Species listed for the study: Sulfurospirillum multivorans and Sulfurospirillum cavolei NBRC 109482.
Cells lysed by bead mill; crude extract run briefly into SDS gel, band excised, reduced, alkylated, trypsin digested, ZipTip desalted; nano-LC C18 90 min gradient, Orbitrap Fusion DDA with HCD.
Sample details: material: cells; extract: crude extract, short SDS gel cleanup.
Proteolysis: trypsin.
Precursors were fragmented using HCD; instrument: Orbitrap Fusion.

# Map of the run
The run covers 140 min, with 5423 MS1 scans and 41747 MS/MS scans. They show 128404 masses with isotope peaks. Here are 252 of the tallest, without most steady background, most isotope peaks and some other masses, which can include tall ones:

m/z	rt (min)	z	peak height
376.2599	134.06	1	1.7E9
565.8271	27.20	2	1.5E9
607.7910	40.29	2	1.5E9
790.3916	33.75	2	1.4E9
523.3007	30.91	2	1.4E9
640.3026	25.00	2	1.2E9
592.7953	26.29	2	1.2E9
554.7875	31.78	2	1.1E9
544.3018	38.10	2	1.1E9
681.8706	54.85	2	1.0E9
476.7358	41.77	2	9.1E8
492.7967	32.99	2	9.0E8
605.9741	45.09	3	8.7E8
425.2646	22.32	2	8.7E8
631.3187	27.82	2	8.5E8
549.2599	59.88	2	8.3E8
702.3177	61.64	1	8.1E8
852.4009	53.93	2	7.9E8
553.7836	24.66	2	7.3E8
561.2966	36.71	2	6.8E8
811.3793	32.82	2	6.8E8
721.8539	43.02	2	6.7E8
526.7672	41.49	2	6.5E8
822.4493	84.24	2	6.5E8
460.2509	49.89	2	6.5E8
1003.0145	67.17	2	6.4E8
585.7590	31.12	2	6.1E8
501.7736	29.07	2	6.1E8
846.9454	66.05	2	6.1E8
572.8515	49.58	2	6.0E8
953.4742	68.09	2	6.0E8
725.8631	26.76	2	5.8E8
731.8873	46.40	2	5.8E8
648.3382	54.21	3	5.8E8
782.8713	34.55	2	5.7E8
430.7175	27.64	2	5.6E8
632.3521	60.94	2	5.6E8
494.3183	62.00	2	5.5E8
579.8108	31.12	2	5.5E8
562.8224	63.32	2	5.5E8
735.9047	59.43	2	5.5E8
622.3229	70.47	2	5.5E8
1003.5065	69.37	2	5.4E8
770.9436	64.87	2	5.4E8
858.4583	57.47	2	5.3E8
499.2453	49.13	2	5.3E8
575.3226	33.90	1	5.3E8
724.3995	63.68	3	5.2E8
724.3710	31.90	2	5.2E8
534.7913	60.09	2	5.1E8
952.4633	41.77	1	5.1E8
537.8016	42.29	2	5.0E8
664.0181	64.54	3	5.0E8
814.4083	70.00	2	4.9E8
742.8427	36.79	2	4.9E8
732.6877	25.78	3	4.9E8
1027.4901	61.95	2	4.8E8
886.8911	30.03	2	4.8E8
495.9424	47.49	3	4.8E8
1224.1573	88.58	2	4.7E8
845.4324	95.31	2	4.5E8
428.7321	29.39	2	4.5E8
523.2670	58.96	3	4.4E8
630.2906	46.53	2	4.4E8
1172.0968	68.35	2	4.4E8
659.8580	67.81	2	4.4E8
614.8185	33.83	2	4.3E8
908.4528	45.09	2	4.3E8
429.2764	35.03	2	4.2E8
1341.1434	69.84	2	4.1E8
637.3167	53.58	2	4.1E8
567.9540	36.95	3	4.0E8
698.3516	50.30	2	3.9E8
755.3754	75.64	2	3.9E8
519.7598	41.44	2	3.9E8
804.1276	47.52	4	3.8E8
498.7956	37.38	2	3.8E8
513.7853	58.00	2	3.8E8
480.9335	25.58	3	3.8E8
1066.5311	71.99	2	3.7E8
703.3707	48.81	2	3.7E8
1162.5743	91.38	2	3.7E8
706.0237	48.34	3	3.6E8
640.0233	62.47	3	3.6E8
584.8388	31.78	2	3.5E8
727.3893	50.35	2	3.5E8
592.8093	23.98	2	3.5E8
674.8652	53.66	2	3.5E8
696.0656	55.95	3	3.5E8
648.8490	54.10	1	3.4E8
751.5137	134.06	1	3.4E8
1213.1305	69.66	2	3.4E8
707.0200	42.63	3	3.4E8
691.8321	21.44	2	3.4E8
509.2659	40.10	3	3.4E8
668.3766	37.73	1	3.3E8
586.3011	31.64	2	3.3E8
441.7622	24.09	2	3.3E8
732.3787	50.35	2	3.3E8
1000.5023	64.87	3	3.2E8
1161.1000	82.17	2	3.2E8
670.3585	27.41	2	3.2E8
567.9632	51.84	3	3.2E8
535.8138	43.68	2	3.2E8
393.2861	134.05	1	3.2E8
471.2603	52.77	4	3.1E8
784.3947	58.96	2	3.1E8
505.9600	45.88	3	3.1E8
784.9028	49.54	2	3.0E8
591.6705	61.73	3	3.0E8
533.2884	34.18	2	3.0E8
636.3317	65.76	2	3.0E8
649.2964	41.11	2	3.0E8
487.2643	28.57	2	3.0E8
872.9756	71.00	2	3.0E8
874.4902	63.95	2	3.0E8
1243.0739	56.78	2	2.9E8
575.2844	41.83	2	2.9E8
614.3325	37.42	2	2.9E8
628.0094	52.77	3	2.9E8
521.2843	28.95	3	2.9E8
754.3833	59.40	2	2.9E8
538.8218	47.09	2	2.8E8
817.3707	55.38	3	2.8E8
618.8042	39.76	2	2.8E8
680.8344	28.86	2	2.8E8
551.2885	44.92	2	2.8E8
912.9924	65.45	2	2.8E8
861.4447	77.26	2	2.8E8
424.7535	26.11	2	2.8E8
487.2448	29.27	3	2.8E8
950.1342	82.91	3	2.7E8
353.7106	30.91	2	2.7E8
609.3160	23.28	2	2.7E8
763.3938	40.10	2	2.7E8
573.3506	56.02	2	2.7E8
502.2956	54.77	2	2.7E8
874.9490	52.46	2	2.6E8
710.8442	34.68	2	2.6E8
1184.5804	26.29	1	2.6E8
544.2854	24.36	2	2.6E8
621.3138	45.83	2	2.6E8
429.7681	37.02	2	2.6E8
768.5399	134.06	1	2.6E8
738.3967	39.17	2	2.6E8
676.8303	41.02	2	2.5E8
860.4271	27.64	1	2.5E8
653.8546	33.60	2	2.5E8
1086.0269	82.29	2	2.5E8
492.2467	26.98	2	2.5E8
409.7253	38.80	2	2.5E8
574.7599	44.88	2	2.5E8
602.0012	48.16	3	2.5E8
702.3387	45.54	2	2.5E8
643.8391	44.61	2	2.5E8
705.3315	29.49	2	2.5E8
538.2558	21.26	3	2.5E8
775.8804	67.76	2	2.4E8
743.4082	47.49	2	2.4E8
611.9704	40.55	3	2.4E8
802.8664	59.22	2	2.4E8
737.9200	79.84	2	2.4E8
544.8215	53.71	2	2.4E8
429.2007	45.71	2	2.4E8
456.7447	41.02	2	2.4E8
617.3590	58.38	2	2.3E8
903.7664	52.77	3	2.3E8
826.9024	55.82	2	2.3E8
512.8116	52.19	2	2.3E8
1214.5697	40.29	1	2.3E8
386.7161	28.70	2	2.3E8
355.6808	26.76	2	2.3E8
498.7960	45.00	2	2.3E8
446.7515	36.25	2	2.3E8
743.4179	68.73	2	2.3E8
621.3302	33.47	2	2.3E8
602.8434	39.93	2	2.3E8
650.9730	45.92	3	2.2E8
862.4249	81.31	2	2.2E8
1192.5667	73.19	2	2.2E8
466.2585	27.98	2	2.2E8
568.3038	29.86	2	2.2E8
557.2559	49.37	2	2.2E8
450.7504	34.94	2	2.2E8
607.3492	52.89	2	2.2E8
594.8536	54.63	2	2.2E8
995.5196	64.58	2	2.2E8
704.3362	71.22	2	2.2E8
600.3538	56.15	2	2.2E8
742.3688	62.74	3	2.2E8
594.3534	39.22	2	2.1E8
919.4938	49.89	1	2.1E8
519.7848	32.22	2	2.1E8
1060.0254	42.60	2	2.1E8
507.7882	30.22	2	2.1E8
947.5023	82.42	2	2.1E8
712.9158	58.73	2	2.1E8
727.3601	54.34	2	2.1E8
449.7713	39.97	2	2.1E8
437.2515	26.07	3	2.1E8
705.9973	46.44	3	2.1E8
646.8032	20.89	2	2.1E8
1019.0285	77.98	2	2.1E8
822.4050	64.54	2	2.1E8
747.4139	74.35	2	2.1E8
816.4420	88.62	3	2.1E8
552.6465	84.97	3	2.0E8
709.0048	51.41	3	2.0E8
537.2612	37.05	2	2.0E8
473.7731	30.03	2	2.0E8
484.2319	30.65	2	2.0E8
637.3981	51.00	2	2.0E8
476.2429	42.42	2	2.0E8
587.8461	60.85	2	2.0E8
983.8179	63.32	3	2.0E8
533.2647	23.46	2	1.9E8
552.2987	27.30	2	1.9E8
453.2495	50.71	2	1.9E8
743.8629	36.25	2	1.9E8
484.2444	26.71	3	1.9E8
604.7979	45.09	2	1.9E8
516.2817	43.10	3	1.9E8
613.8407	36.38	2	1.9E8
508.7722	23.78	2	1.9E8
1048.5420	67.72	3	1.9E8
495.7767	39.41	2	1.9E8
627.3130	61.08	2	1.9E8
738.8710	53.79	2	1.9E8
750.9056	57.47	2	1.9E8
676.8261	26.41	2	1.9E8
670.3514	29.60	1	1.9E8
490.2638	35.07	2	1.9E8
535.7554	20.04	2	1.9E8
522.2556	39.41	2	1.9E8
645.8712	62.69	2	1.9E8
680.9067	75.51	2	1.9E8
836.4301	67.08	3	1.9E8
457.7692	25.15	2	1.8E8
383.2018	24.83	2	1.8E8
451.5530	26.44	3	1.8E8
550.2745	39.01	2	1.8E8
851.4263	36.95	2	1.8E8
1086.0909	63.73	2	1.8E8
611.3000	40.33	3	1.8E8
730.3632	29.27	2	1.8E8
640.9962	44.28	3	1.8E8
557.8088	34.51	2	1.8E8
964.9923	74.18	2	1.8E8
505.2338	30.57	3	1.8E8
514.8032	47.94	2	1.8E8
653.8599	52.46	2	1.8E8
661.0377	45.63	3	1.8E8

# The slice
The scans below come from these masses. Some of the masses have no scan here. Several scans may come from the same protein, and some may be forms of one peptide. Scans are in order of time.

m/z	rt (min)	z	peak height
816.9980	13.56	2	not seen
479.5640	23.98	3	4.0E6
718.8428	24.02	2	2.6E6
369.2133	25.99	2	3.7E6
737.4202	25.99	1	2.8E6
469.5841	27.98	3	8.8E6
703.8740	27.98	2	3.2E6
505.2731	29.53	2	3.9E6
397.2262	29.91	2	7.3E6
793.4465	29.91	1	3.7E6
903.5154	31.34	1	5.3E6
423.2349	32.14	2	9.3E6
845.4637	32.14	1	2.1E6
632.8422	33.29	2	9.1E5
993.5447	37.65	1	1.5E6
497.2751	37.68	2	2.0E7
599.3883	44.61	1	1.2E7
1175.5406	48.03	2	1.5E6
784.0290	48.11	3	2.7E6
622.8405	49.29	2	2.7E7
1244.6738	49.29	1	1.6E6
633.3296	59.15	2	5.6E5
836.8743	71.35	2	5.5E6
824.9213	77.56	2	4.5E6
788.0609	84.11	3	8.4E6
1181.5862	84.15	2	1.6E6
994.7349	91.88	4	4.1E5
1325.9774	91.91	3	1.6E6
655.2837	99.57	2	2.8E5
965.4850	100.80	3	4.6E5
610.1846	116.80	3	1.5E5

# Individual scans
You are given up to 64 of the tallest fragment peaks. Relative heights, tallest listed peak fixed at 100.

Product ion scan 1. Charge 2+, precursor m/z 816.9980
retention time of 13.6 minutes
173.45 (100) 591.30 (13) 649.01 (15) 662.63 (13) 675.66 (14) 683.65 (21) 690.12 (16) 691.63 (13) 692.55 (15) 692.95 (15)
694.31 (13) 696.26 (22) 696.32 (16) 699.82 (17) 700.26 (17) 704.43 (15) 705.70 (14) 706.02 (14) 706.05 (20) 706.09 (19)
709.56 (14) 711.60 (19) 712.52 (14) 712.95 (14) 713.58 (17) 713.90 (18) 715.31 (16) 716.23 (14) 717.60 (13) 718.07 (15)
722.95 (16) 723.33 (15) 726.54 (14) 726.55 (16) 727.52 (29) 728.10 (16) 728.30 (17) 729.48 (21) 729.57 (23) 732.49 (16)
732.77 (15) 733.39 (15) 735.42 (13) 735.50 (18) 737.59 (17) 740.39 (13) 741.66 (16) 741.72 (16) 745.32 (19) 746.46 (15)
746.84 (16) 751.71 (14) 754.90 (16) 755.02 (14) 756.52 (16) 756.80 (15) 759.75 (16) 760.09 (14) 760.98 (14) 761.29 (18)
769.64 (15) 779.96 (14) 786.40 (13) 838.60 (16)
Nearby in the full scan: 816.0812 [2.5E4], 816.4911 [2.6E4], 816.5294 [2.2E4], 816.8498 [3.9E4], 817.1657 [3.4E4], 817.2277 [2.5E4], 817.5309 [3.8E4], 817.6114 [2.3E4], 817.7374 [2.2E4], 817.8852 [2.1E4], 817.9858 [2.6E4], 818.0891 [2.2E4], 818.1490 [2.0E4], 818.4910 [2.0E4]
First choice: not identified

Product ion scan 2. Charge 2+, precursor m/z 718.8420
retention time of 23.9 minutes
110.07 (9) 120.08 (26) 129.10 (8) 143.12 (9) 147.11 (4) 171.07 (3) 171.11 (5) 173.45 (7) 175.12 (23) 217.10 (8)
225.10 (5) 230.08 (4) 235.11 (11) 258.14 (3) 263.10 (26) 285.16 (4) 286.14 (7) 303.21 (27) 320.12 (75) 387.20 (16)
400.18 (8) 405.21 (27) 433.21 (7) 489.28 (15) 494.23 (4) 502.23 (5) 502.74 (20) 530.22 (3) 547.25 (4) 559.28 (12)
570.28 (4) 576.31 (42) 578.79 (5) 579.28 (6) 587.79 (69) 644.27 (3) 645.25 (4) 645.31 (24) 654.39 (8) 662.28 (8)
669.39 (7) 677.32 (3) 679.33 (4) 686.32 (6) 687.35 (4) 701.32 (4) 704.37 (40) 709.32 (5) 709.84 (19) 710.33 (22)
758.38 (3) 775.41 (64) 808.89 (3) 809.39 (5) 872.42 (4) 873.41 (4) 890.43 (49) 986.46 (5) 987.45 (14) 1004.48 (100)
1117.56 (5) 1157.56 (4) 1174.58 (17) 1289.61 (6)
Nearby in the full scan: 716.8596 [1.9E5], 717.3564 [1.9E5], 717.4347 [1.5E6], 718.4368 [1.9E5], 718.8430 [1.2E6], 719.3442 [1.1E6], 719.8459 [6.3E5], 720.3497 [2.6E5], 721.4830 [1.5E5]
First choice: FDGLNDAQSGEKR
How sure: secure
Source protein: Uncharacterized protein (SMUL_1790, A0AA86DZQ0)
Assigned peaks: 120.08: imm(F), 143.12: internal-GL-CO, 171.11: internal-GL, 175.12: y1, 230.08: internal-ND, 235.11: a2, 258.14: internal-EK, 263.10: b2, 285.16: internal-GLN, 286.14: internal-DGL, 303.21: y2, 320.12: b3, 400.18: internal-DGLN, 405.21: a4, 433.21: b4, 489.28: y4, 494.23: y9-NH3++, 502.74: y9++, 530.22: b5-NH3, 547.25: b5, 559.28: y10++, 576.31: y5, 578.79: y11-H2O++, 579.28: y11-NH3++, 587.79: y11++, 644.27: b6-H2O, 645.25: b6-NH3, 645.31: y12++, 662.28: b6, 687.35: y6-NH3, 704.37: y6, 709.84: precursor-H2O++, 710.33: precursor-NH3++, 758.38: y7-NH3, 775.41: y7, 872.42: y8-H2O, 873.41: y8-NH3, 890.43: y8, 986.46: y9-H2O, 987.45: y9-NH3, 1004.48: y9, 1117.56: y10, 1157.56: y11-NH3, 1174.58: y11, 1289.61: y12

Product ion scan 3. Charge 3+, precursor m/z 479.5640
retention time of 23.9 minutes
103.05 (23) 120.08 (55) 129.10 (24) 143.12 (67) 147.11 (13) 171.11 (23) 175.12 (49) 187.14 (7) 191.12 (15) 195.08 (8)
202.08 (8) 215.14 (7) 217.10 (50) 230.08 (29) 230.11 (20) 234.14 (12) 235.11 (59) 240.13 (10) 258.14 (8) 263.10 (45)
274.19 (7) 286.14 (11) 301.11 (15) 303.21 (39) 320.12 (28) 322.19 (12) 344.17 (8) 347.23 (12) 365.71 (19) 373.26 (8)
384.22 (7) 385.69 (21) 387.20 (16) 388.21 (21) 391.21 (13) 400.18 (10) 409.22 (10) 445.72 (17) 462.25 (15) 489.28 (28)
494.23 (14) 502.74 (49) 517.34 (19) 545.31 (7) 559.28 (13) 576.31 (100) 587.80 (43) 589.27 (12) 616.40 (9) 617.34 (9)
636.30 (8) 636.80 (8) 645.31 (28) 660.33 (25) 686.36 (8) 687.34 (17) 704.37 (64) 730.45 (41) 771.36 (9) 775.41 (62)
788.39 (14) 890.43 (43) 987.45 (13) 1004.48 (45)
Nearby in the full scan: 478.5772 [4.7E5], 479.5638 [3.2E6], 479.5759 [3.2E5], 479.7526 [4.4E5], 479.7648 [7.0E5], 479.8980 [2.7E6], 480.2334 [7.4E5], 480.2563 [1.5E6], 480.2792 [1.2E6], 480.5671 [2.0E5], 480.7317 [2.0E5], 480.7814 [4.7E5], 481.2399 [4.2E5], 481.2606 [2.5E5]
Same neutral mass as scan 2, at another charge and at about the same time. Recurring here: scan 2's y6, y7, y8, y9, y9++, y10++, y11++ and y12++.
First choice: FDGLNDAQSGEKR
How sure: secure
Source protein: Uncharacterized protein (SMUL_1790, A0AA86DZQ0)
Assigned peaks: 120.08: imm(F), 143.12: internal-GL-CO, 171.11: internal-GL, 175.12: y1, 202.08: internal-ND-CO, 230.08: internal-ND, 235.11: a2, 240.13: internal-EK-H2O, 258.14: internal-EK, 263.10: b2, 286.14: internal-DGL, 301.11: internal-NDA, 303.21: y2, 320.12: b3, 344.17: y6-NH3++, 388.21: y7++, 400.18: internal-DGLN, 445.72: y8++, 489.28: y4, 494.23: y9-NH3++, 502.74: y9++, 559.28: y10++, 576.31: y5, 587.80: y11++, 636.30: y12-H2O++, 636.80: y12-NH3++, 645.31: y12++, 686.36: y6-H2O, 687.34: y6-NH3, 704.37: y6, 775.41: y7, 890.43: y8, 987.45: y9-NH3, 1004.48: y9

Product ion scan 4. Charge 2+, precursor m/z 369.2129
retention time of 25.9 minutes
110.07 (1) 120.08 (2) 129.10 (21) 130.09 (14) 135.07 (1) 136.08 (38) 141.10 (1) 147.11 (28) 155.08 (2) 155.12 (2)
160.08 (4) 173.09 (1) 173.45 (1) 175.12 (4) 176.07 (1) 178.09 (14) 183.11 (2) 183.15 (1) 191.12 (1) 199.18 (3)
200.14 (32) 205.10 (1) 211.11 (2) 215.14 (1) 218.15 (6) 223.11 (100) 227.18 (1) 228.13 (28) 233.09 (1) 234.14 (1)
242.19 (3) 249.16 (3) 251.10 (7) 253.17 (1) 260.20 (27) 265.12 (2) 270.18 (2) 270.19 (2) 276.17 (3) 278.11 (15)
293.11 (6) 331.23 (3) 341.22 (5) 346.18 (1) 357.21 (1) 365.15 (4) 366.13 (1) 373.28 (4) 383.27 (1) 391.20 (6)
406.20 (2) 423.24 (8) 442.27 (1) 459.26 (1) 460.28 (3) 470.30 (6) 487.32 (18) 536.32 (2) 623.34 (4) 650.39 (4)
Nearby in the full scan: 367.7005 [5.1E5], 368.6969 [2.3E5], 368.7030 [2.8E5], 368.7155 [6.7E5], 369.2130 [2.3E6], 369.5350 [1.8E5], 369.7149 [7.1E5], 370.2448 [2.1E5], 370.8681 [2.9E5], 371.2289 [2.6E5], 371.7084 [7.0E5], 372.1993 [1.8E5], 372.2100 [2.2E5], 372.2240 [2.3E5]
First choice: GFSVSIK
How sure: probable
Source protein: Uncharacterized protein (SMUL_1066, A0AA86E2Y9)
Assigned peaks: 120.08: imm(F), 129.10: y1-H2O, 130.09: y1-NH3, 147.11: y1, 205.10: b2, 215.14: y4-NH3++, 242.19: y2-H2O, 260.20: y2, 391.20: b4

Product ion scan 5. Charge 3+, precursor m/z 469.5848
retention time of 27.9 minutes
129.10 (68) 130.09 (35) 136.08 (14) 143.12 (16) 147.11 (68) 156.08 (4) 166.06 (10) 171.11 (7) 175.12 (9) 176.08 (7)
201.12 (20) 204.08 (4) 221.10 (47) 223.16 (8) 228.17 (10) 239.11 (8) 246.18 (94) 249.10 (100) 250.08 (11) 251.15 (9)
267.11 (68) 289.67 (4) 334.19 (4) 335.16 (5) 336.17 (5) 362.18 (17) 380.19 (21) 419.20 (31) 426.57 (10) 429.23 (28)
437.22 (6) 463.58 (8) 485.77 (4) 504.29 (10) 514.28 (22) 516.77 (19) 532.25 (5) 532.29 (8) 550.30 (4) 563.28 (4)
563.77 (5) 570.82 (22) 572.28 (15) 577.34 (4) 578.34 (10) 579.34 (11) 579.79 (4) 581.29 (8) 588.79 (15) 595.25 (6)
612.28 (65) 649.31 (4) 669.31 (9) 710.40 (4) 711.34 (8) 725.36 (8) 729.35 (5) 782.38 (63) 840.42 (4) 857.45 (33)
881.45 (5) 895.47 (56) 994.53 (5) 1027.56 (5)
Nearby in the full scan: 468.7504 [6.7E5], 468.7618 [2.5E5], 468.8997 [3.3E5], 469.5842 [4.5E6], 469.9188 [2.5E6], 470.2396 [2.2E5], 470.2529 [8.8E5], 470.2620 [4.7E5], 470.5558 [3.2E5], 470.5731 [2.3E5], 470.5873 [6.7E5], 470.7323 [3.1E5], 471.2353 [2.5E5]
First choice: EHLGLPNREDVK
How sure: secure
Source protein: Phosphomethylpyrimidine synthase (thiC, A0AA86DXF0)
Assigned peaks: 129.10: y1-H2O, 130.09: y1-NH3, 143.12: internal-LG-CO, 147.11: y1, 171.11: internal-LG, 223.16: internal-HL-CO, 228.17: y2-H2O, 239.11: a2, 246.18: y2, 249.10: b2-H2O, 251.15: internal-HL, 267.11: b2, 362.18: b3-H2O, 380.19: b3, 419.20: b4-H2O, 426.57: y11+++, 429.23: y7++, 437.22: b4, 463.58: precursor-H2O+++, 485.77: y8++, 514.28: y9++, 532.29: b5-H2O, 550.30: b5, 570.82: y10++, 572.28: b10-H2O++, 581.29: b10++, 612.28: internal-PNRED, 711.34: internal-PNREDV, 840.42: y7-NH3, 857.45: y7, 1027.56: y9

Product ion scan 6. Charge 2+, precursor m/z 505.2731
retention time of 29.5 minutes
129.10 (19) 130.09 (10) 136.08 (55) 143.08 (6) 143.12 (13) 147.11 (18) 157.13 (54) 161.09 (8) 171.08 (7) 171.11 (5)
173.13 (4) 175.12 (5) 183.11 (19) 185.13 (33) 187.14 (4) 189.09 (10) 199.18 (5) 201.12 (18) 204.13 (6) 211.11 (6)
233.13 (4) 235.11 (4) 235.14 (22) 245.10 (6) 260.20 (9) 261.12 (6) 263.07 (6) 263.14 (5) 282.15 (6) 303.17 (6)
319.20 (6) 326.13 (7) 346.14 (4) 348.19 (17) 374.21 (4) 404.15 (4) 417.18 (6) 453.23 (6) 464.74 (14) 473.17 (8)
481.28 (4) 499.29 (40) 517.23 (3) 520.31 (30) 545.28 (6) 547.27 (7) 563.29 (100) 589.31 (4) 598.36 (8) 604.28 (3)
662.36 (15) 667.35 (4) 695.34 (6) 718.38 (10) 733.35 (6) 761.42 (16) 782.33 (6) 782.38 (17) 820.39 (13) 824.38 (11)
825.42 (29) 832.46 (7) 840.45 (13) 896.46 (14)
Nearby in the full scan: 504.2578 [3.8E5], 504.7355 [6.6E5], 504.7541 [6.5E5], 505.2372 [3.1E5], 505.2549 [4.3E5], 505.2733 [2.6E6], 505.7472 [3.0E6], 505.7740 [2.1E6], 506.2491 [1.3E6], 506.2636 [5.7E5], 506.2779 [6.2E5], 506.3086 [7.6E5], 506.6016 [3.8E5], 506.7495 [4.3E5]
First choice: LAYVPM[Oxidation]TAK
How sure: secure
Source protein: Phosphomethylpyrimidine synthase (thiC, A0AA86DXF0)
Assigned peaks: 129.10: y1-H2O, 130.09: y1-NH3, 136.08: imm(Y), 147.11: y1, 157.13: a2, 185.13: b2, 201.12: y2-NH3, 235.11: internal-AY, 235.14: internal-YV-CO, 245.10: internal-PM[Oxidation], 263.14: internal-YV, 282.15: y5++, 319.20: y3, 346.14: internal-PM[Oxidation]T, 348.19: b3, 417.18: internal-PM[Oxidation]TA, 499.29: y5-CH4SO, 545.28: y5-H2O, 563.29: y5, 598.36: y6-CH4SO, 662.36: y6, 761.42: y7-CH4SO, 825.42: y7, 832.46: y8-CH4SO, 896.46: y8

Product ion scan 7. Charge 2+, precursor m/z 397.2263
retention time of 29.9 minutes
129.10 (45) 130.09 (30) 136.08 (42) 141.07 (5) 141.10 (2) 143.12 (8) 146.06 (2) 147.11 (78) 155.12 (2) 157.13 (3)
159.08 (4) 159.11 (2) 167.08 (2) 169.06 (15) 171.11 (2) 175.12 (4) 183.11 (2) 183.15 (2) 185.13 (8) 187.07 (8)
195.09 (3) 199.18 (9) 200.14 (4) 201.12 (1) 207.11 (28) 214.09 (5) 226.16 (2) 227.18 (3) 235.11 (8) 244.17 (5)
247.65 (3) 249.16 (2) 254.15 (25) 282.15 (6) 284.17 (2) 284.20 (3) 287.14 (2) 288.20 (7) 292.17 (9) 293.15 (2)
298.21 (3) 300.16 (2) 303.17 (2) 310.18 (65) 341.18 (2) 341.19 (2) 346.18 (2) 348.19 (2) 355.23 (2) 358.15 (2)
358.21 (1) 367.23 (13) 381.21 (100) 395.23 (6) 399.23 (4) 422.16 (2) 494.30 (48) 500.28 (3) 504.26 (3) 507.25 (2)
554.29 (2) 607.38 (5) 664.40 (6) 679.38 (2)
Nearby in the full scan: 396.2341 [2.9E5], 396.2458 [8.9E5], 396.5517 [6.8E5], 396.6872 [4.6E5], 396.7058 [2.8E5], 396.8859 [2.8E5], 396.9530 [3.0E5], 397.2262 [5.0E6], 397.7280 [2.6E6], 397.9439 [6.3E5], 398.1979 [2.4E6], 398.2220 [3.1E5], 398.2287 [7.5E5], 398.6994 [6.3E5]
First choice: EGIIAYK
How sure: secure
Source protein: Phosphomethylpyrimidine synthase (thiC, A0AA86DXF0)
Assigned peaks: 129.10: y1-H2O, 130.09: y1-NH3, 136.08: imm(Y), 143.12: internal-GI-CO, 147.11: y1, 157.13: internal-IA-CO, 159.08: a2, 169.06: b2-H2O, 171.11: internal-GI, 185.13: internal-IA, 187.07: b2, 199.18: internal-II-CO, 207.11: internal-AY-CO, 227.18: internal-II, 235.11: internal-AY, 247.65: y4++, 282.15: b3-H2O, 284.20: internal-GII, 292.17: y2-H2O, 293.15: y2-NH3, 298.21: internal-IIA, 300.16: b3, 310.18: y2, 348.19: internal-IAY, 355.23: internal-GIIA, 381.21: y3, 395.23: b4-H2O, 494.30: y4, 607.38: y5, 664.40: y6

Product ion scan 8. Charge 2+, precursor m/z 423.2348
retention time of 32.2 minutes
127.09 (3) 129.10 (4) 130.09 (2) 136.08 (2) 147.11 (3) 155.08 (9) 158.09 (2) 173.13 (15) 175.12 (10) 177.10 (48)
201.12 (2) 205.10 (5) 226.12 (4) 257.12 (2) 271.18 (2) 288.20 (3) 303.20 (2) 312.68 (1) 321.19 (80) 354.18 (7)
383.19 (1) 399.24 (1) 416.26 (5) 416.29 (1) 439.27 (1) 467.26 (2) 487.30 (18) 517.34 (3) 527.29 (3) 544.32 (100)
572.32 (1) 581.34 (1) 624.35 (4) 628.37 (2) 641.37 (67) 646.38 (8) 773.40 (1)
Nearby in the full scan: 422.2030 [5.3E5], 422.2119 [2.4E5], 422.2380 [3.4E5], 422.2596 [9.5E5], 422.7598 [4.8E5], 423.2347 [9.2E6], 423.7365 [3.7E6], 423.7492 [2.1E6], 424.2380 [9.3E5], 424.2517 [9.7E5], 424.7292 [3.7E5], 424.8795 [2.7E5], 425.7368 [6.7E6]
First choice: GFPGAQIR
How sure: secure
Source protein: Phosphomethylpyrimidine synthase (thiC, A0AA86DXF0)
Assigned peaks: 127.09: internal-PG-CO, 155.08: internal-PG, 158.09: y1-NH3, 175.12: y1, 177.10: a2, 205.10: b2, 226.12: internal-PGA, 257.12: internal-GAQ, 271.18: y2-NH3, 288.20: y2, 312.68: y6-NH3++, 321.19: y6++, 354.18: internal-PGAQ, 399.24: y3-NH3, 416.26: y3, 467.26: internal-PGAQI, 487.30: y4, 527.29: y5-NH3, 544.32: y5, 624.35: y6-NH3, 641.37: y6

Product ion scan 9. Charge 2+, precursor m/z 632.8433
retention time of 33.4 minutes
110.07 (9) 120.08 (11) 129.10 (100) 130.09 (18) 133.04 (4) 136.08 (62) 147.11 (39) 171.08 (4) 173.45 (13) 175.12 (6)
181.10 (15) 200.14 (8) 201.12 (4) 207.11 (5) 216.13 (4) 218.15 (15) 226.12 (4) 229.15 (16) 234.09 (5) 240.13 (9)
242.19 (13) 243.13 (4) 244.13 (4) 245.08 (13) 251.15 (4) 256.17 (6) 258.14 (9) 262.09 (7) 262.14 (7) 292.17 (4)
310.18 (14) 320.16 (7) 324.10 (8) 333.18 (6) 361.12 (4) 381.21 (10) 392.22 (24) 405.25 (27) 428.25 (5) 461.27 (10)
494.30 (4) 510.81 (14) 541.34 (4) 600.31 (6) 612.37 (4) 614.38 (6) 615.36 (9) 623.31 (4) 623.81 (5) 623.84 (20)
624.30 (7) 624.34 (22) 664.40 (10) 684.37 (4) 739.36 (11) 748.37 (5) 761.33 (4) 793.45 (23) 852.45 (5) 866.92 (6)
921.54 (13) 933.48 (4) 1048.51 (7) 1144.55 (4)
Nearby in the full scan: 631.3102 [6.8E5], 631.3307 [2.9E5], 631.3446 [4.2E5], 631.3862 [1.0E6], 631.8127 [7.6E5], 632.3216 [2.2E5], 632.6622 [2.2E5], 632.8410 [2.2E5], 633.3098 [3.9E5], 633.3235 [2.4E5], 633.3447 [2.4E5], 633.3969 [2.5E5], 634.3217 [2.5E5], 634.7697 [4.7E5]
Relative to scan 7, the neutral mass is about 471.23 Da heavier. The peaks in common include scan 7's y1, y2, y3, y4 and y6.
First choice: EDVKEGIIAYK
How sure: secure
Source protein: Phosphomethylpyrimidine synthase (thiC, A0AA86DXF0)
Assigned peaks: 129.10: y1-H2O, 130.09: y1-NH3, 136.08: imm(Y), 147.11: y1, 245.08: b2, 292.17: y2-H2O, 310.18: y2, 381.21: y3, 428.25: internal-KEGI, 461.27: y8++, 494.30: y4, 510.81: y9++, 623.84: precursor-H2O++, 624.34: precursor-H2O++ iso1, 664.40: y6, 793.45: y7, 921.54: y8

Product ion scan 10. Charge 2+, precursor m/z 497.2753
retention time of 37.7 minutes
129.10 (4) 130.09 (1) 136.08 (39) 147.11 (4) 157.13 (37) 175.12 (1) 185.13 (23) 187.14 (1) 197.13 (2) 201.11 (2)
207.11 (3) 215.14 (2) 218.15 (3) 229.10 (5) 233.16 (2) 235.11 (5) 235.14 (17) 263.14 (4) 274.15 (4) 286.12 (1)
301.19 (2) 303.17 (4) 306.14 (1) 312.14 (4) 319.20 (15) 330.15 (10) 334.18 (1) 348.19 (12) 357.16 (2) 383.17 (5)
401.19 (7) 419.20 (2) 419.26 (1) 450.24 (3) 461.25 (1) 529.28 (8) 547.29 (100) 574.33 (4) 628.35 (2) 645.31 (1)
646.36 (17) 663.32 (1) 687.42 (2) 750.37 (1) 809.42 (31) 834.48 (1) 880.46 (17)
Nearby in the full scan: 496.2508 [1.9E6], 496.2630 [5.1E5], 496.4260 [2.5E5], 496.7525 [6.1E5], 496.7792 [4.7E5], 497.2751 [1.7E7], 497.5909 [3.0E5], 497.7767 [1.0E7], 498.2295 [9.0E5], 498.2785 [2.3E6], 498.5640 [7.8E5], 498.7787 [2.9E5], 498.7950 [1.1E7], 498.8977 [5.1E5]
Compared with scan 6, the neutral mass is about 16.00 Da lighter. Shared peaks include scan 6's b2, b3, y1 and y3. Shifted by that mass, divided by the ion's charge: that scan's y5 to 547.29, y5++ to 274.15, y6 to 646.36, y7 to 809.42, y8 to 880.46.
First choice: LAYVPMTAK
How sure: secure
Source protein: Phosphomethylpyrimidine synthase (thiC, A0AA86DXF0)
Assigned peaks: 129.10: y1-H2O, 130.09: y1-NH3, 136.08: imm(Y), 147.11: y1, 157.13: a2, 185.13: b2, 197.13: internal-VP, 201.11: internal-PM-CO, 207.11: internal-AY-CO, 218.15: y2, 229.10: internal-PM, 235.11: internal-AY, 235.14: internal-YV-CO, 263.14: internal-YV, 274.15: y5++, 301.19: y3-H2O, 312.14: internal-PMT-H2O, 319.20: y3, 330.15: internal-PMT, 334.18: internal-AYV, 348.19: b3, 401.19: internal-PMTA, 450.24: y4, 529.28: y5-H2O, 547.29: y5, 628.35: y6-H2O, 646.36: y6, 809.42: y7, 880.46: y8

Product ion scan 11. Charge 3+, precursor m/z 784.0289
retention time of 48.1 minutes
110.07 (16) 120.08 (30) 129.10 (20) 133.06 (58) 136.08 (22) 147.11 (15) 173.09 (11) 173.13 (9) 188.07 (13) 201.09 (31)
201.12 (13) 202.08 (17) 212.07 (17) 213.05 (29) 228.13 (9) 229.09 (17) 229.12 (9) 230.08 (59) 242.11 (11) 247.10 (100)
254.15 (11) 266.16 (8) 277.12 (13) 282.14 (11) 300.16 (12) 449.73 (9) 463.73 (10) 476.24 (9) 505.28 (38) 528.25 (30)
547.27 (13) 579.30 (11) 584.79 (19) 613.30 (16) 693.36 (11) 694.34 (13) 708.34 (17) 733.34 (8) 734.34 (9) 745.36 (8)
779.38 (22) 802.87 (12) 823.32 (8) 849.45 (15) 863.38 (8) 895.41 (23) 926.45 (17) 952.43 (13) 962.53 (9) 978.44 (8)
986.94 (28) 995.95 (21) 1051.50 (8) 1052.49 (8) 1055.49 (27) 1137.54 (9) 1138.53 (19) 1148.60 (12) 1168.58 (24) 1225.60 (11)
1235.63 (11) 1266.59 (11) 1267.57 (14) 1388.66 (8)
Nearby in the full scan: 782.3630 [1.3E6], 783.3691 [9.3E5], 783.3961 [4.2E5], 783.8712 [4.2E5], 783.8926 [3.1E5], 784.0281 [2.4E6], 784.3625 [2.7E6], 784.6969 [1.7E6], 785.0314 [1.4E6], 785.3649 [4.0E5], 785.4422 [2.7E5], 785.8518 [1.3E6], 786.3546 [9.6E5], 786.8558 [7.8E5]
First choice: HKNAQEAFELGYTDGQNSINN
How sure: secure
Source protein: Uncharacterized protein (SMUL_1790, A0AA86DZQ0)
Assigned peaks: 110.07: imm(H), 120.08: imm(F), 133.06: y1, 136.08: imm(Y), 173.09: internal-EA-CO, 173.13: internal-SI-CO, 201.09: internal-EA, 201.12: internal-SI, 202.08: internal-NS, 228.13: internal-IN, 229.09: y2-H2O, 230.08: y2-NH3, 247.10: y2, 266.16: b2, 277.12: internal-FE, 282.14: internal-ELG-H2O, 300.16: internal-ELG, 463.73: b8++, 528.25: b9++, 579.30: b5, 584.79: b10++, 613.30: b11++, 708.34: b6, 745.36: b13++, 779.38: b7, 802.87: b14++, 895.41: b16++, 926.45: b8, 952.43: b17++, 986.94: b18-H2O++, 995.95: b18++, 1052.49: b19++, 1055.49: b9, 1168.58: b10, 1225.60: b11, 1388.66: b12
Apparently also in the isolation window: ASTASGELSGSLPFNK, charge 2, m/z 783.40; its peaks: 147.11: y1, 505.28: y4, 849.45: y8, 962.53: y9, 1148.60: y11, 1235.63: y12

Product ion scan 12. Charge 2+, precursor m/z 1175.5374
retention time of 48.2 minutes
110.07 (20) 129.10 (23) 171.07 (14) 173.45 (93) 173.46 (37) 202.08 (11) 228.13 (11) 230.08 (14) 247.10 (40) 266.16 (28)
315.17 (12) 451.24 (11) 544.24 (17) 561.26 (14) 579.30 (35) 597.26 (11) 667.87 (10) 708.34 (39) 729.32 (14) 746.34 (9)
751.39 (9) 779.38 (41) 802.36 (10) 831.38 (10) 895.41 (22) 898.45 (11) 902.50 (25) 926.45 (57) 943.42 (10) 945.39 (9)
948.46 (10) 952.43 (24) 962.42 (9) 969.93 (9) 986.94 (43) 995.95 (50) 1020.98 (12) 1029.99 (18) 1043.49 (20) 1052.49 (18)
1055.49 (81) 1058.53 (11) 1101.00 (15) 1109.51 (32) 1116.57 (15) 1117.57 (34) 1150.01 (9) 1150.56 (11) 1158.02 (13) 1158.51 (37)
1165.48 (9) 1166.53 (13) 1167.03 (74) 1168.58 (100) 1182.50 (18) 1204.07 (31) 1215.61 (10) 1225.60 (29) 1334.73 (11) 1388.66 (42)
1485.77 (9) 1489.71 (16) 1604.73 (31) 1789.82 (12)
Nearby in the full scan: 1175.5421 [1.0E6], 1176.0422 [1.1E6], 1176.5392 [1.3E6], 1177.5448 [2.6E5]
The same neutral mass as scan 11, at another charge and at about the same time. The peaks in common include scan 11's b10, b11, b12, b16++, b17++, b18++, b19++ and y2.
First choice: HKNAQEAFELGYTDGQNSINN
How sure: secure
Source protein: Uncharacterized protein (SMUL_1790, A0AA86DZQ0)
Assigned peaks: 110.07: imm(H), 202.08: internal-NS, 228.13: internal-IN, 230.08: y2-NH3, 247.10: y2, 266.16: b2, 315.17: internal-NSI, 451.24: b4, 544.24: y5-NH3, 561.26: y5, 579.30: b5, 708.34: b6, 729.32: y7-NH3, 746.34: y7, 751.39: a7, 779.38: b7, 831.38: b15++, 895.41: b16++, 898.45: a8, 926.45: b8, 943.42: b17-H2O++, 945.39: y9-NH3, 952.43: b17++, 962.42: y9, 986.94: b18-H2O++, 995.95: b18++, 1043.49: b19-H2O++, 1052.49: b19++, 1055.49: b9, 1101.00: b20-NH3++, 1109.51: b20++, 1150.56: b10-H2O, 1165.48: y11-NH3, 1166.53: precursor-H2O++, 1167.03: precursor-NH3++, 1168.58: b10, 1182.50: y11, 1225.60: b11, 1388.66: b12, 1489.71: b13, 1604.73: b14, 1789.82: b16

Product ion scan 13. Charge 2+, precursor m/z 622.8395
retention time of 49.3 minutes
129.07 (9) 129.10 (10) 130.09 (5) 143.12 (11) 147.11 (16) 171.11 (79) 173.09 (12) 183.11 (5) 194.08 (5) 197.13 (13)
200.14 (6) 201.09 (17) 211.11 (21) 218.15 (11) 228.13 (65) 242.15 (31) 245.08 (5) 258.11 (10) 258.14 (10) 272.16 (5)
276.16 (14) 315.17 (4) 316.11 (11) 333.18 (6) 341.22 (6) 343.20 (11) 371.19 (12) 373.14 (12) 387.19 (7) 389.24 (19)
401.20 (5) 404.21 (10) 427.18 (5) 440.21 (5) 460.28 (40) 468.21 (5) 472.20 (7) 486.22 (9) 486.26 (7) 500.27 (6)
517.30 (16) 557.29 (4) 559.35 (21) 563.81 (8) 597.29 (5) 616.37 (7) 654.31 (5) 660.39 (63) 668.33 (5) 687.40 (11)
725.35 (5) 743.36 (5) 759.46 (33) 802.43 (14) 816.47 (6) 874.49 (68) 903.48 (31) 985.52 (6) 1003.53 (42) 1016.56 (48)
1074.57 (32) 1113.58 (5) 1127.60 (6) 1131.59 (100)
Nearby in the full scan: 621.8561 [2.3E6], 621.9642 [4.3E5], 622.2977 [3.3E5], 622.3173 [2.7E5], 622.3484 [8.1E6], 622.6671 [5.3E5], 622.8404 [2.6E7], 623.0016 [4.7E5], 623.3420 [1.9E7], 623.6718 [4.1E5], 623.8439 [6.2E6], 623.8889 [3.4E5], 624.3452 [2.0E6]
First choice: IGAEDVTVALEK
How sure: secure
Source protein: Phosphomethylpyrimidine synthase (thiC, A0AA86DXF0)
Assigned peaks: 129.07: internal-GA, 129.10: y1-H2O, 130.09: y1-NH3, 143.12: a2, 147.11: y1, 171.11: b2, 173.09: internal-AE-CO, 201.09: internal-AE, 242.15: b3, 245.08: internal-ED, 258.11: internal-GAE, 258.14: y2-H2O, 272.16: internal-TVA, 276.16: y2, 316.11: internal-AED, 343.20: a4, 371.19: b4, 373.14: internal-GAED, 389.24: y3, 460.28: y4, 468.21: b5-H2O, 486.22: b5, 557.29: y11-H2O++, 559.35: y5, 660.39: y6, 668.33: b7-H2O, 759.46: y7, 874.49: y8, 985.52: y9-H2O, 1003.53: y9, 1074.57: y10, 1113.58: y11-H2O, 1131.59: y11
Apparently also in the isolation window: VQLTDAVLADAK, charge 2, m/z 622.35; its peaks: 218.15: y2, 228.13: b2, 333.18: y3, 341.22: b3, 404.21: y4, 517.30: y5, 616.37: y6, 687.40: y7, 802.43: y8, 903.48: y9, 1016.56: y10

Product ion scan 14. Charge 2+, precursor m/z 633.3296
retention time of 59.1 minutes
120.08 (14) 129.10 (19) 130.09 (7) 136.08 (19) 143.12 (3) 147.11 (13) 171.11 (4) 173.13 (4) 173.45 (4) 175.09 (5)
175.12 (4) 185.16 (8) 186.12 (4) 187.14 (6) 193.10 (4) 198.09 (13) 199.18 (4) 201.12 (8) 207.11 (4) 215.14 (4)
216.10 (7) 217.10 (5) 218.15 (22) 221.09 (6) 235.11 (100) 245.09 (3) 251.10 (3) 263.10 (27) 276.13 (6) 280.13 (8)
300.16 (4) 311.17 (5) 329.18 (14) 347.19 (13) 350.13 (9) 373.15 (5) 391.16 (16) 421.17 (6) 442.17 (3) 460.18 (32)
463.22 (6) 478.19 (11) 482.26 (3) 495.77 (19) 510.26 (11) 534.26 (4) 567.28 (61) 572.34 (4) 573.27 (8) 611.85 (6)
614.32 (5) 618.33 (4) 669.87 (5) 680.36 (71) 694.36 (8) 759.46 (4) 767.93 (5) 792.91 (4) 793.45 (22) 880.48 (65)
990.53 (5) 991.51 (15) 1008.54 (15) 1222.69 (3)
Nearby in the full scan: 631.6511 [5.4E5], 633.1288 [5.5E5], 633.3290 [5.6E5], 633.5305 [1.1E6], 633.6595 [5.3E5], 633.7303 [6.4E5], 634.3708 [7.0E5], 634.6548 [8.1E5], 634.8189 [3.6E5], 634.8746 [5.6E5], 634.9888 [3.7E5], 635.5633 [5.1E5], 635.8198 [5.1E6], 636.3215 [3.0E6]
First choice: ISQDVRDYAAK
How sure: outside chance
Source protein: Phosphomethylpyrimidine synthase (thiC, A0AA86DXF0), if the peptide is right
Assigned peaks: 129.10: y1-H2O, 130.09: y1-NH3, 136.08: imm(Y), 147.11: y1, 173.13: a2, 201.12: b2, 218.15: y2, 311.17: b3-H2O, 329.18: b3, 567.28: y5

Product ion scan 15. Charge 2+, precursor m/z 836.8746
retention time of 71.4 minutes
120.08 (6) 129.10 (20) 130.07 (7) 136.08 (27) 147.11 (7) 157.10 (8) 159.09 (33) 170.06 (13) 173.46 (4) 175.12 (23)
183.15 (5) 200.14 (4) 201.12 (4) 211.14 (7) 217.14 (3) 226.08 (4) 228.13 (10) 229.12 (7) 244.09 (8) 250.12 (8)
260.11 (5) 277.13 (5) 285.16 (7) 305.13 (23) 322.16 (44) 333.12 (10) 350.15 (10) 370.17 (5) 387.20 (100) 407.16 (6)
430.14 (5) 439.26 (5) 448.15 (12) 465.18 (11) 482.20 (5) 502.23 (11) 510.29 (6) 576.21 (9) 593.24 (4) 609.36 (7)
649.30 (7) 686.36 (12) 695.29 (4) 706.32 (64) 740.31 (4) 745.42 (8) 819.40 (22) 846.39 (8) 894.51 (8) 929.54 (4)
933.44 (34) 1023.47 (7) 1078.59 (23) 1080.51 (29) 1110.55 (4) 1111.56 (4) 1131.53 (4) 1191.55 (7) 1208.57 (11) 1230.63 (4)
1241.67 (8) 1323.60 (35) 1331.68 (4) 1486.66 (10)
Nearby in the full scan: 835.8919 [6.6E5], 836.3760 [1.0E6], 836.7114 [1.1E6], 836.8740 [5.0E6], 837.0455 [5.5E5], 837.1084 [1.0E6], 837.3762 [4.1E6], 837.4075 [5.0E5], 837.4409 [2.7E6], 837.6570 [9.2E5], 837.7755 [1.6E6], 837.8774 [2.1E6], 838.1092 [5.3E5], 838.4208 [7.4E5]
First choice: WYDQFNIGFDPDR
How sure: secure
Source protein: Phosphomethylpyrimidine synthase (thiC, A0AA86DXF0)
Assigned peaks: 120.08: imm(F), 136.08: imm(Y), 159.09: imm(W), 175.12: y1, 200.14: internal-NI-CO, 228.13: internal-NI, 244.09: internal-DQ, 285.16: internal-NIG, 322.16: a2, 350.15: b2, 370.17: y3-NH3, 387.20: y3, 407.16: internal-YDQ, 465.18: b3, 502.23: y4, 576.21: b4-NH3, 593.24: b4, 649.30: y5, 706.32: y6, 740.31: b5, 819.40: y7, 933.44: y8, 1080.51: y9, 1191.55: y10-NH3, 1208.57: y10, 1323.60: y11, 1486.66: y12

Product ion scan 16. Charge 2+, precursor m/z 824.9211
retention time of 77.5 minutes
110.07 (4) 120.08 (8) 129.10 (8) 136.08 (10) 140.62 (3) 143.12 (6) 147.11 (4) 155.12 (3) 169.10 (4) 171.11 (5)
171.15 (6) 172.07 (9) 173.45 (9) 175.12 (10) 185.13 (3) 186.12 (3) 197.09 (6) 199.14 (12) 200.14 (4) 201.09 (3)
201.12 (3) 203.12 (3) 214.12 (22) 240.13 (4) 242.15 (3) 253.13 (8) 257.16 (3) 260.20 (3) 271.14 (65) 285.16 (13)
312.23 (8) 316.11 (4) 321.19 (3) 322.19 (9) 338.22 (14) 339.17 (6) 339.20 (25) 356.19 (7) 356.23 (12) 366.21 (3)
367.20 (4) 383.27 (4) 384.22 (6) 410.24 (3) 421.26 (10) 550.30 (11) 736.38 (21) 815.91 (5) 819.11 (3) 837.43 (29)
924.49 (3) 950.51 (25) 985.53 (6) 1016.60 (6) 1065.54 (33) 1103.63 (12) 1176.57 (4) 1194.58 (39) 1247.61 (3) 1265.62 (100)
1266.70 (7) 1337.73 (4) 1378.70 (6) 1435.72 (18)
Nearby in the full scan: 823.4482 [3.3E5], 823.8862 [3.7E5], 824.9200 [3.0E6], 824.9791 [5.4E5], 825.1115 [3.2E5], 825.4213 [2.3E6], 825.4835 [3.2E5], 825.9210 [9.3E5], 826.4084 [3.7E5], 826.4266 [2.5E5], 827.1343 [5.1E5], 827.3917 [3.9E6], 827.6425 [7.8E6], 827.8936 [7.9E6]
First choice: VNGIAEDLTWEVFR
How sure: secure
Source protein: Phosphomethylpyrimidine synthase (thiC, A0AA86DXF0)
Assigned peaks: 120.08: imm(F), 143.12: internal-GI-CO, 171.11: internal-GI, 172.07: internal-NG, 175.12: y1, 185.13: internal-IA, 186.12: a2, 197.09: b2-NH3, 201.09: internal-AE, 214.12: b2, 242.15: internal-GIA, 253.13: b3-H2O, 271.14: b3, 285.16: internal-NGI, 316.11: internal-AED, 322.19: y2, 356.19: internal-NGIA, 356.23: a4, 366.21: b4-H2O, 367.20: b4-NH3, 384.22: b4, 421.26: y3, 550.30: y4, 736.38: y5, 815.91: precursor-H2O++, 837.43: y6, 950.51: y7, 1065.54: y8, 1176.57: y9-H2O, 1194.58: y9, 1247.61: y10-H2O, 1265.62: y10, 1378.70: y11, 1435.72: y12

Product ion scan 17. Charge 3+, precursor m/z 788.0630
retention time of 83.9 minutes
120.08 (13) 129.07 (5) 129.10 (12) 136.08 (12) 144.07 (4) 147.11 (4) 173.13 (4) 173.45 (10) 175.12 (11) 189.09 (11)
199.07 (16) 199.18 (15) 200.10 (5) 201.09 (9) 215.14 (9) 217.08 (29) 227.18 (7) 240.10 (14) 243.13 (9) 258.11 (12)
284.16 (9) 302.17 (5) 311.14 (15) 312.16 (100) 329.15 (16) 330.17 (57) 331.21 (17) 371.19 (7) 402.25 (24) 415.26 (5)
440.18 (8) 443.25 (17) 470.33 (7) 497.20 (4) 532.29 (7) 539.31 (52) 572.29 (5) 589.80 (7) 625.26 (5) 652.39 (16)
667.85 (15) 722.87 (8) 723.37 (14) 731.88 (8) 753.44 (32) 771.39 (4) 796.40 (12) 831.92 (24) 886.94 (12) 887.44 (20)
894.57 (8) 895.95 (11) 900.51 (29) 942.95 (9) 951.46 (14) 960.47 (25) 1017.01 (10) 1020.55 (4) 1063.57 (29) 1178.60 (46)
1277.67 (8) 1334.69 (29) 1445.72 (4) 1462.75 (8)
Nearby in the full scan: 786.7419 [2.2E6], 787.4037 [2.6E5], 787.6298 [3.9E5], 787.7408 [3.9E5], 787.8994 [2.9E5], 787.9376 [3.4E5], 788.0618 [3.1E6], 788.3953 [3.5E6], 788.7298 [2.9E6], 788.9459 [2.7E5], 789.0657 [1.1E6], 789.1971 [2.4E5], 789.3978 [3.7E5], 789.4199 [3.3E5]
First choice: DTLIEQAEQGVDYFTIHAGVR
How sure: secure
Source protein: Phosphomethylpyrimidine synthase (thiC, A0AA86DXF0)
Assigned peaks: 120.08: imm(F), 129.07: internal-AG, 136.08: imm(Y), 175.12: y1, 189.09: a2, 199.07: b2-H2O, 199.18: internal-LI-CO, 200.10: internal-QA, 201.09: internal-AE, 215.14: internal-TL, 217.08: b2, 227.18: internal-LI, 240.10: internal-EQ-H2O, 243.13: internal-IE, 258.11: internal-EQ, 302.17: a3, 311.14: internal-EQA-H2O, 312.16: b3-H2O, 329.15: internal-EQA, 330.17: b3, 331.21: y3, 371.19: internal-IEQ, 402.25: y4, 415.26: a4, 443.25: b4, 532.29: y9++, 539.31: y5, 572.29: b5, 589.80: y10++, 652.39: y6, 667.85: y12++, 722.87: y13-H2O++, 723.37: y13-NH3++, 731.88: y13++, 753.44: y7, 771.39: b7, 796.40: y14++, 831.92: y15++, 886.94: y16-H2O++, 887.44: y16-NH3++, 895.95: y16++, 900.51: y8, 951.46: y17-H2O++, 960.47: y17++, 1017.01: y18++, 1063.57: y9, 1178.60: y10, 1277.67: y11, 1334.69: y12, 1445.72: y13-NH3, 1462.75: y13

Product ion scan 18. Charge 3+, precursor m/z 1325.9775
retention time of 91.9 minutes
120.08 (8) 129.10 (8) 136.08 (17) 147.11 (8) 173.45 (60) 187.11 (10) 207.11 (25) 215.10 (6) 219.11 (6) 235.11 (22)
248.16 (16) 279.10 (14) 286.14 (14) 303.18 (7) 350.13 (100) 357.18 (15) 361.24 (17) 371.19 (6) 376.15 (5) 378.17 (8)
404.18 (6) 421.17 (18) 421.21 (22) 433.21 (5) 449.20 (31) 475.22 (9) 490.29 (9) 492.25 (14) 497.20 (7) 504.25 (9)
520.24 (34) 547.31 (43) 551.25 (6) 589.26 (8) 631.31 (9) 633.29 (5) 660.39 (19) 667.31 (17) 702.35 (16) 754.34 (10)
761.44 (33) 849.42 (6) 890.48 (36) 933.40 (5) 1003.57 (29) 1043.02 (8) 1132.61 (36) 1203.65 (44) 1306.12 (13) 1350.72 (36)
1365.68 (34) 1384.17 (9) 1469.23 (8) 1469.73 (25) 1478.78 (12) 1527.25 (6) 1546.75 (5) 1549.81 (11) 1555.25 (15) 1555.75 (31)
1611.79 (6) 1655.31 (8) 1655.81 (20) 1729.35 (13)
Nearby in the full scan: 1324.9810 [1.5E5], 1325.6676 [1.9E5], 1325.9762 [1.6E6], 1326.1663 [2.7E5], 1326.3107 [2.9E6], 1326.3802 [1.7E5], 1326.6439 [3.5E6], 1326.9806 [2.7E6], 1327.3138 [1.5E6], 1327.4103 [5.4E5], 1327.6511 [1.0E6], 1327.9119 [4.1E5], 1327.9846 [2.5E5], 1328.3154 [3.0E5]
First choice: AYDVAFSLGDGLRPGSLYDANDEAQFAELETLGELTK
How sure: secure
Source protein: Phosphomethylpyrimidine synthase (thiC, A0AA86DXF0)
Assigned peaks: 120.08: imm(F), 129.10: y1-H2O, 136.08: imm(Y), 147.11: y1, 187.11: internal-DV-CO, 207.11: a2, 215.10: internal-DV, 219.11: internal-AF, 235.11: b2, 248.16: y2, 279.10: internal-YD, 286.14: internal-DVA, 350.13: b3, 361.24: y3, 378.17: internal-YDV, 421.21: a4, 433.21: internal-DVAF, 449.20: b4, 490.29: y4, 492.25: a5, 520.24: b5, 547.31: y5, 633.29: internal-PGSLYD, 660.39: y6, 667.31: b6, 754.34: b7, 761.44: y7, 849.42: b8-H2O, 890.48: y8, 1003.57: y9, 1132.61: y10, 1203.65: y11, 1306.12: y24++, 1350.72: y12, 1365.68: b13, 1384.17: y25++, 1469.23: y27++, 1469.73: y27++ iso1, 1478.78: y13, 1546.75: y29-NH3++, 1549.81: y14, 1555.25: y29++, 1555.75: y29++ iso1, 1611.79: y30++, 1655.31: y31++, 1655.81: y31++ iso1

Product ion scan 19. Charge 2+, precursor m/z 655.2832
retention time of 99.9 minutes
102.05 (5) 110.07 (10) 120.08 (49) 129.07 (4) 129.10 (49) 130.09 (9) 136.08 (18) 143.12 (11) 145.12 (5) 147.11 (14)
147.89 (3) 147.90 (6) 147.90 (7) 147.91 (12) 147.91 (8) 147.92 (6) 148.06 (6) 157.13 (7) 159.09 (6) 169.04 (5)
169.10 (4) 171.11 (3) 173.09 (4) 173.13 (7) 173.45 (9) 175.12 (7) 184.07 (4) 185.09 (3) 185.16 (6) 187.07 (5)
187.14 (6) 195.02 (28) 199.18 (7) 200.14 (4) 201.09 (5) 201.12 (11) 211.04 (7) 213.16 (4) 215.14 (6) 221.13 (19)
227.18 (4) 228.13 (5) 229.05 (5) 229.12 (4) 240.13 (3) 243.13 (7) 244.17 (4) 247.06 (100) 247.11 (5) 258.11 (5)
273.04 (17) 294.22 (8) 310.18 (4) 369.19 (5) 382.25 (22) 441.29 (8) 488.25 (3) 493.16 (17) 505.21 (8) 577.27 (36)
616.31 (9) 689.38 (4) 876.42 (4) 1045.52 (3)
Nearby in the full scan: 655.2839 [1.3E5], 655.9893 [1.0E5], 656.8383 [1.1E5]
First choice: not identified

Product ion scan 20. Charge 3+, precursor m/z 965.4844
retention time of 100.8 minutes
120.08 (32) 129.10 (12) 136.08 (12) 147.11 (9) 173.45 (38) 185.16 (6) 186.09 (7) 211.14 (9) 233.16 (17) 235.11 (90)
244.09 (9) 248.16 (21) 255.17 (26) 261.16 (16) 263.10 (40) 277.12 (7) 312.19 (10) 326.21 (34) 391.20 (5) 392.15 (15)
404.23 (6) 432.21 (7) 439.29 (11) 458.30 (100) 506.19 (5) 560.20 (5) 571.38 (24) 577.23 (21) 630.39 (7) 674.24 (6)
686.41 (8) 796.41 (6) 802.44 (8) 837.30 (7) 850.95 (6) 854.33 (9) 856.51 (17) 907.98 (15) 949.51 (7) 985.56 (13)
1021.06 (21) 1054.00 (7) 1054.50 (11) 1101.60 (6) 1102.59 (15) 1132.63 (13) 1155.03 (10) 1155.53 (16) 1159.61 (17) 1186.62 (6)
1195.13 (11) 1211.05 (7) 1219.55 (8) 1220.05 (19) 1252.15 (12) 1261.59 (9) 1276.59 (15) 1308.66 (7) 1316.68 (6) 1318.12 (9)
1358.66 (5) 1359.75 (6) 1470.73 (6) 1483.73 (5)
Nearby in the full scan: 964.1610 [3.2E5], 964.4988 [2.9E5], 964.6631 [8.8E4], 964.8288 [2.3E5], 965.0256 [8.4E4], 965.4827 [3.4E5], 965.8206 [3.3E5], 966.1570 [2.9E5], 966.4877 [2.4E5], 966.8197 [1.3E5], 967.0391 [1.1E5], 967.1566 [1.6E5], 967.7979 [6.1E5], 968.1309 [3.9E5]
First choice: DFENANYILNFGHNLFEGLDIPLTK
How sure: secure
Source protein: Polysulfide reductase-like protein, subunit A (SMUL_0346, A0AA86DX58)
Assigned peaks: 120.08: imm(F), 129.10: y1-H2O, 136.08: imm(Y), 147.11: y1, 186.09: internal-NA, 211.14: internal-IP, 233.16: internal-LF-CO, 235.11: a2, 244.09: internal-EN, 248.16: y2, 261.16: internal-LF, 263.10: b2, 277.12: internal-FE, 312.19: internal-PLT, 391.20: internal-NYI, 392.15: b3, 458.30: y4, 506.19: b4, 560.20: b5-NH3, 571.38: y5, 577.23: b5, 674.24: b6-NH3, 686.41: y6, 837.30: b7-NH3, 850.95: y15++, 854.33: b7, 856.51: y8, 907.98: y16++, 985.56: y9, 1021.06: y18++, 1102.59: y19++, 1132.63: y10, 1159.61: y20++, 1186.62: y21-NH3++, 1195.13: y21++, 1252.15: y22++, 1316.68: y23++, 1359.75: y12

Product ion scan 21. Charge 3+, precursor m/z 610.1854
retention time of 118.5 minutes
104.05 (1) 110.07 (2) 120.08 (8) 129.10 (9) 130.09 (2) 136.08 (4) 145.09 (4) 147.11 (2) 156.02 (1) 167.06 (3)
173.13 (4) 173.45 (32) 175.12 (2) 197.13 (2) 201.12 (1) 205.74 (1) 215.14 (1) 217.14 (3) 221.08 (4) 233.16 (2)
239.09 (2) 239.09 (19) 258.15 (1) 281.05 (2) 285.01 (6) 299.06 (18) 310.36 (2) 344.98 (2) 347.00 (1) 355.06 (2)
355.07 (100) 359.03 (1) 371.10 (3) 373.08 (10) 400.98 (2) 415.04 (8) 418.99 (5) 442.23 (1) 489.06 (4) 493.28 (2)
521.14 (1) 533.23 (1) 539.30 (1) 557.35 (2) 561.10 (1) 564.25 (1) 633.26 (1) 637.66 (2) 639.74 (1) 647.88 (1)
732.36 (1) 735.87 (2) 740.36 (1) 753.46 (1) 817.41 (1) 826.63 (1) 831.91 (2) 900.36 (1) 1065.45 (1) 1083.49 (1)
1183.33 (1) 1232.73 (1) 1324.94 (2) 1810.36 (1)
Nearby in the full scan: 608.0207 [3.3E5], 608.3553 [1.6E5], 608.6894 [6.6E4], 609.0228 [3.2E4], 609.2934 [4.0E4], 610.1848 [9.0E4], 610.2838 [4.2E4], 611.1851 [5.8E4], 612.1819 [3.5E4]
First choice: no peptide assigned

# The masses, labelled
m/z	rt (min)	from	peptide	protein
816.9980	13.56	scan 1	no label	-
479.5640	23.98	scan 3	FDGLNDAQSGEKR	Uncharacterized protein (A0AA86DZQ0)
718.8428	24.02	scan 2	FDGLNDAQSGEKR	Uncharacterized protein (A0AA86DZQ0)
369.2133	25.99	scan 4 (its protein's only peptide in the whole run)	GFSVSIK	Uncharacterized protein (A0AA86E2Y9) (rests on one peptide)
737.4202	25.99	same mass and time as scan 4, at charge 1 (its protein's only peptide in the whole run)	GFSVSIK	Uncharacterized protein (A0AA86E2Y9) (rests on one peptide)
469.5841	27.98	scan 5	EHLGLPNREDVK	thiC
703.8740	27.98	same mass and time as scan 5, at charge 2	EHLGLPNREDVK	thiC
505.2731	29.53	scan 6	LAYVPM[Oxidation]TAK	thiC
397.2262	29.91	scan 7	EGIIAYK	thiC
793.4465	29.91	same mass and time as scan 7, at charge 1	EGIIAYK	thiC
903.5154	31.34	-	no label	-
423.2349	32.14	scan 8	GFPGAQIR	thiC
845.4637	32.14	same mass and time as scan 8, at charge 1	GFPGAQIR	thiC
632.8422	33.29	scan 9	EDVKEGIIAYK	thiC
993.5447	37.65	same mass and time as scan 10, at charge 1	LAYVPMTAK	thiC
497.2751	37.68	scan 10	LAYVPMTAK	thiC
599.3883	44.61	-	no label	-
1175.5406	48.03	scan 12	HKNAQEAFELGYTDGQNSINN	Uncharacterized protein (A0AA86DZQ0)
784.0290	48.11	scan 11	HKNAQEAFELGYTDGQNSINN	Uncharacterized protein (A0AA86DZQ0)
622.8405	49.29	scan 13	IGAEDVTVALEK	thiC
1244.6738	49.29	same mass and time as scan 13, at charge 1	IGAEDVTVALEK	thiC
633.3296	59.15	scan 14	ISQDVRDYAAK (only a guess)	thiC, if the peptide is right
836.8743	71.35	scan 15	WYDQFNIGFDPDR	thiC
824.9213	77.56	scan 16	VNGIAEDLTWEVFR	thiC
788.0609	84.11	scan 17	DTLIEQAEQGVDYFTIHAGVR	thiC
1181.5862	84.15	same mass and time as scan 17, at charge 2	DTLIEQAEQGVDYFTIHAGVR	thiC
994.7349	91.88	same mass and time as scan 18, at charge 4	AYDVAFSLGDGLRPGSLYDANDEAQFAELETLGELTK	thiC
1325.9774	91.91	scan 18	AYDVAFSLGDGLRPGSLYDANDEAQFAELETLGELTK	thiC
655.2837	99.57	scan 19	no label	-
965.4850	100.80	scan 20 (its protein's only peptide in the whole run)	DFENANYILNFGHNLFEGLDIPLTK	Polysulfide reductase-like protein, subunit A (A0AA86DX58) (rests on one peptide)
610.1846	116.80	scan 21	no label	-

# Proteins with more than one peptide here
- Scans 2, 3, 11 and 12: 2 peptides of Uncharacterized protein (SMUL_1790, A0AA86DZQ0). These scans cover residues 13-25 and 63-83 of its 83 residues.
- Scans 5, 6, 7, 8, 9, 10, 13, 15, 16, 17 and 18: 10 peptides of Phosphomethylpyrimidine synthase (thiC, A0AA86DXF0). These scans cover residues 292-335, 374-410, 489-507, 518-525, 538-550 and 593-604 of its 622 residues. Scan 14 may belong here too.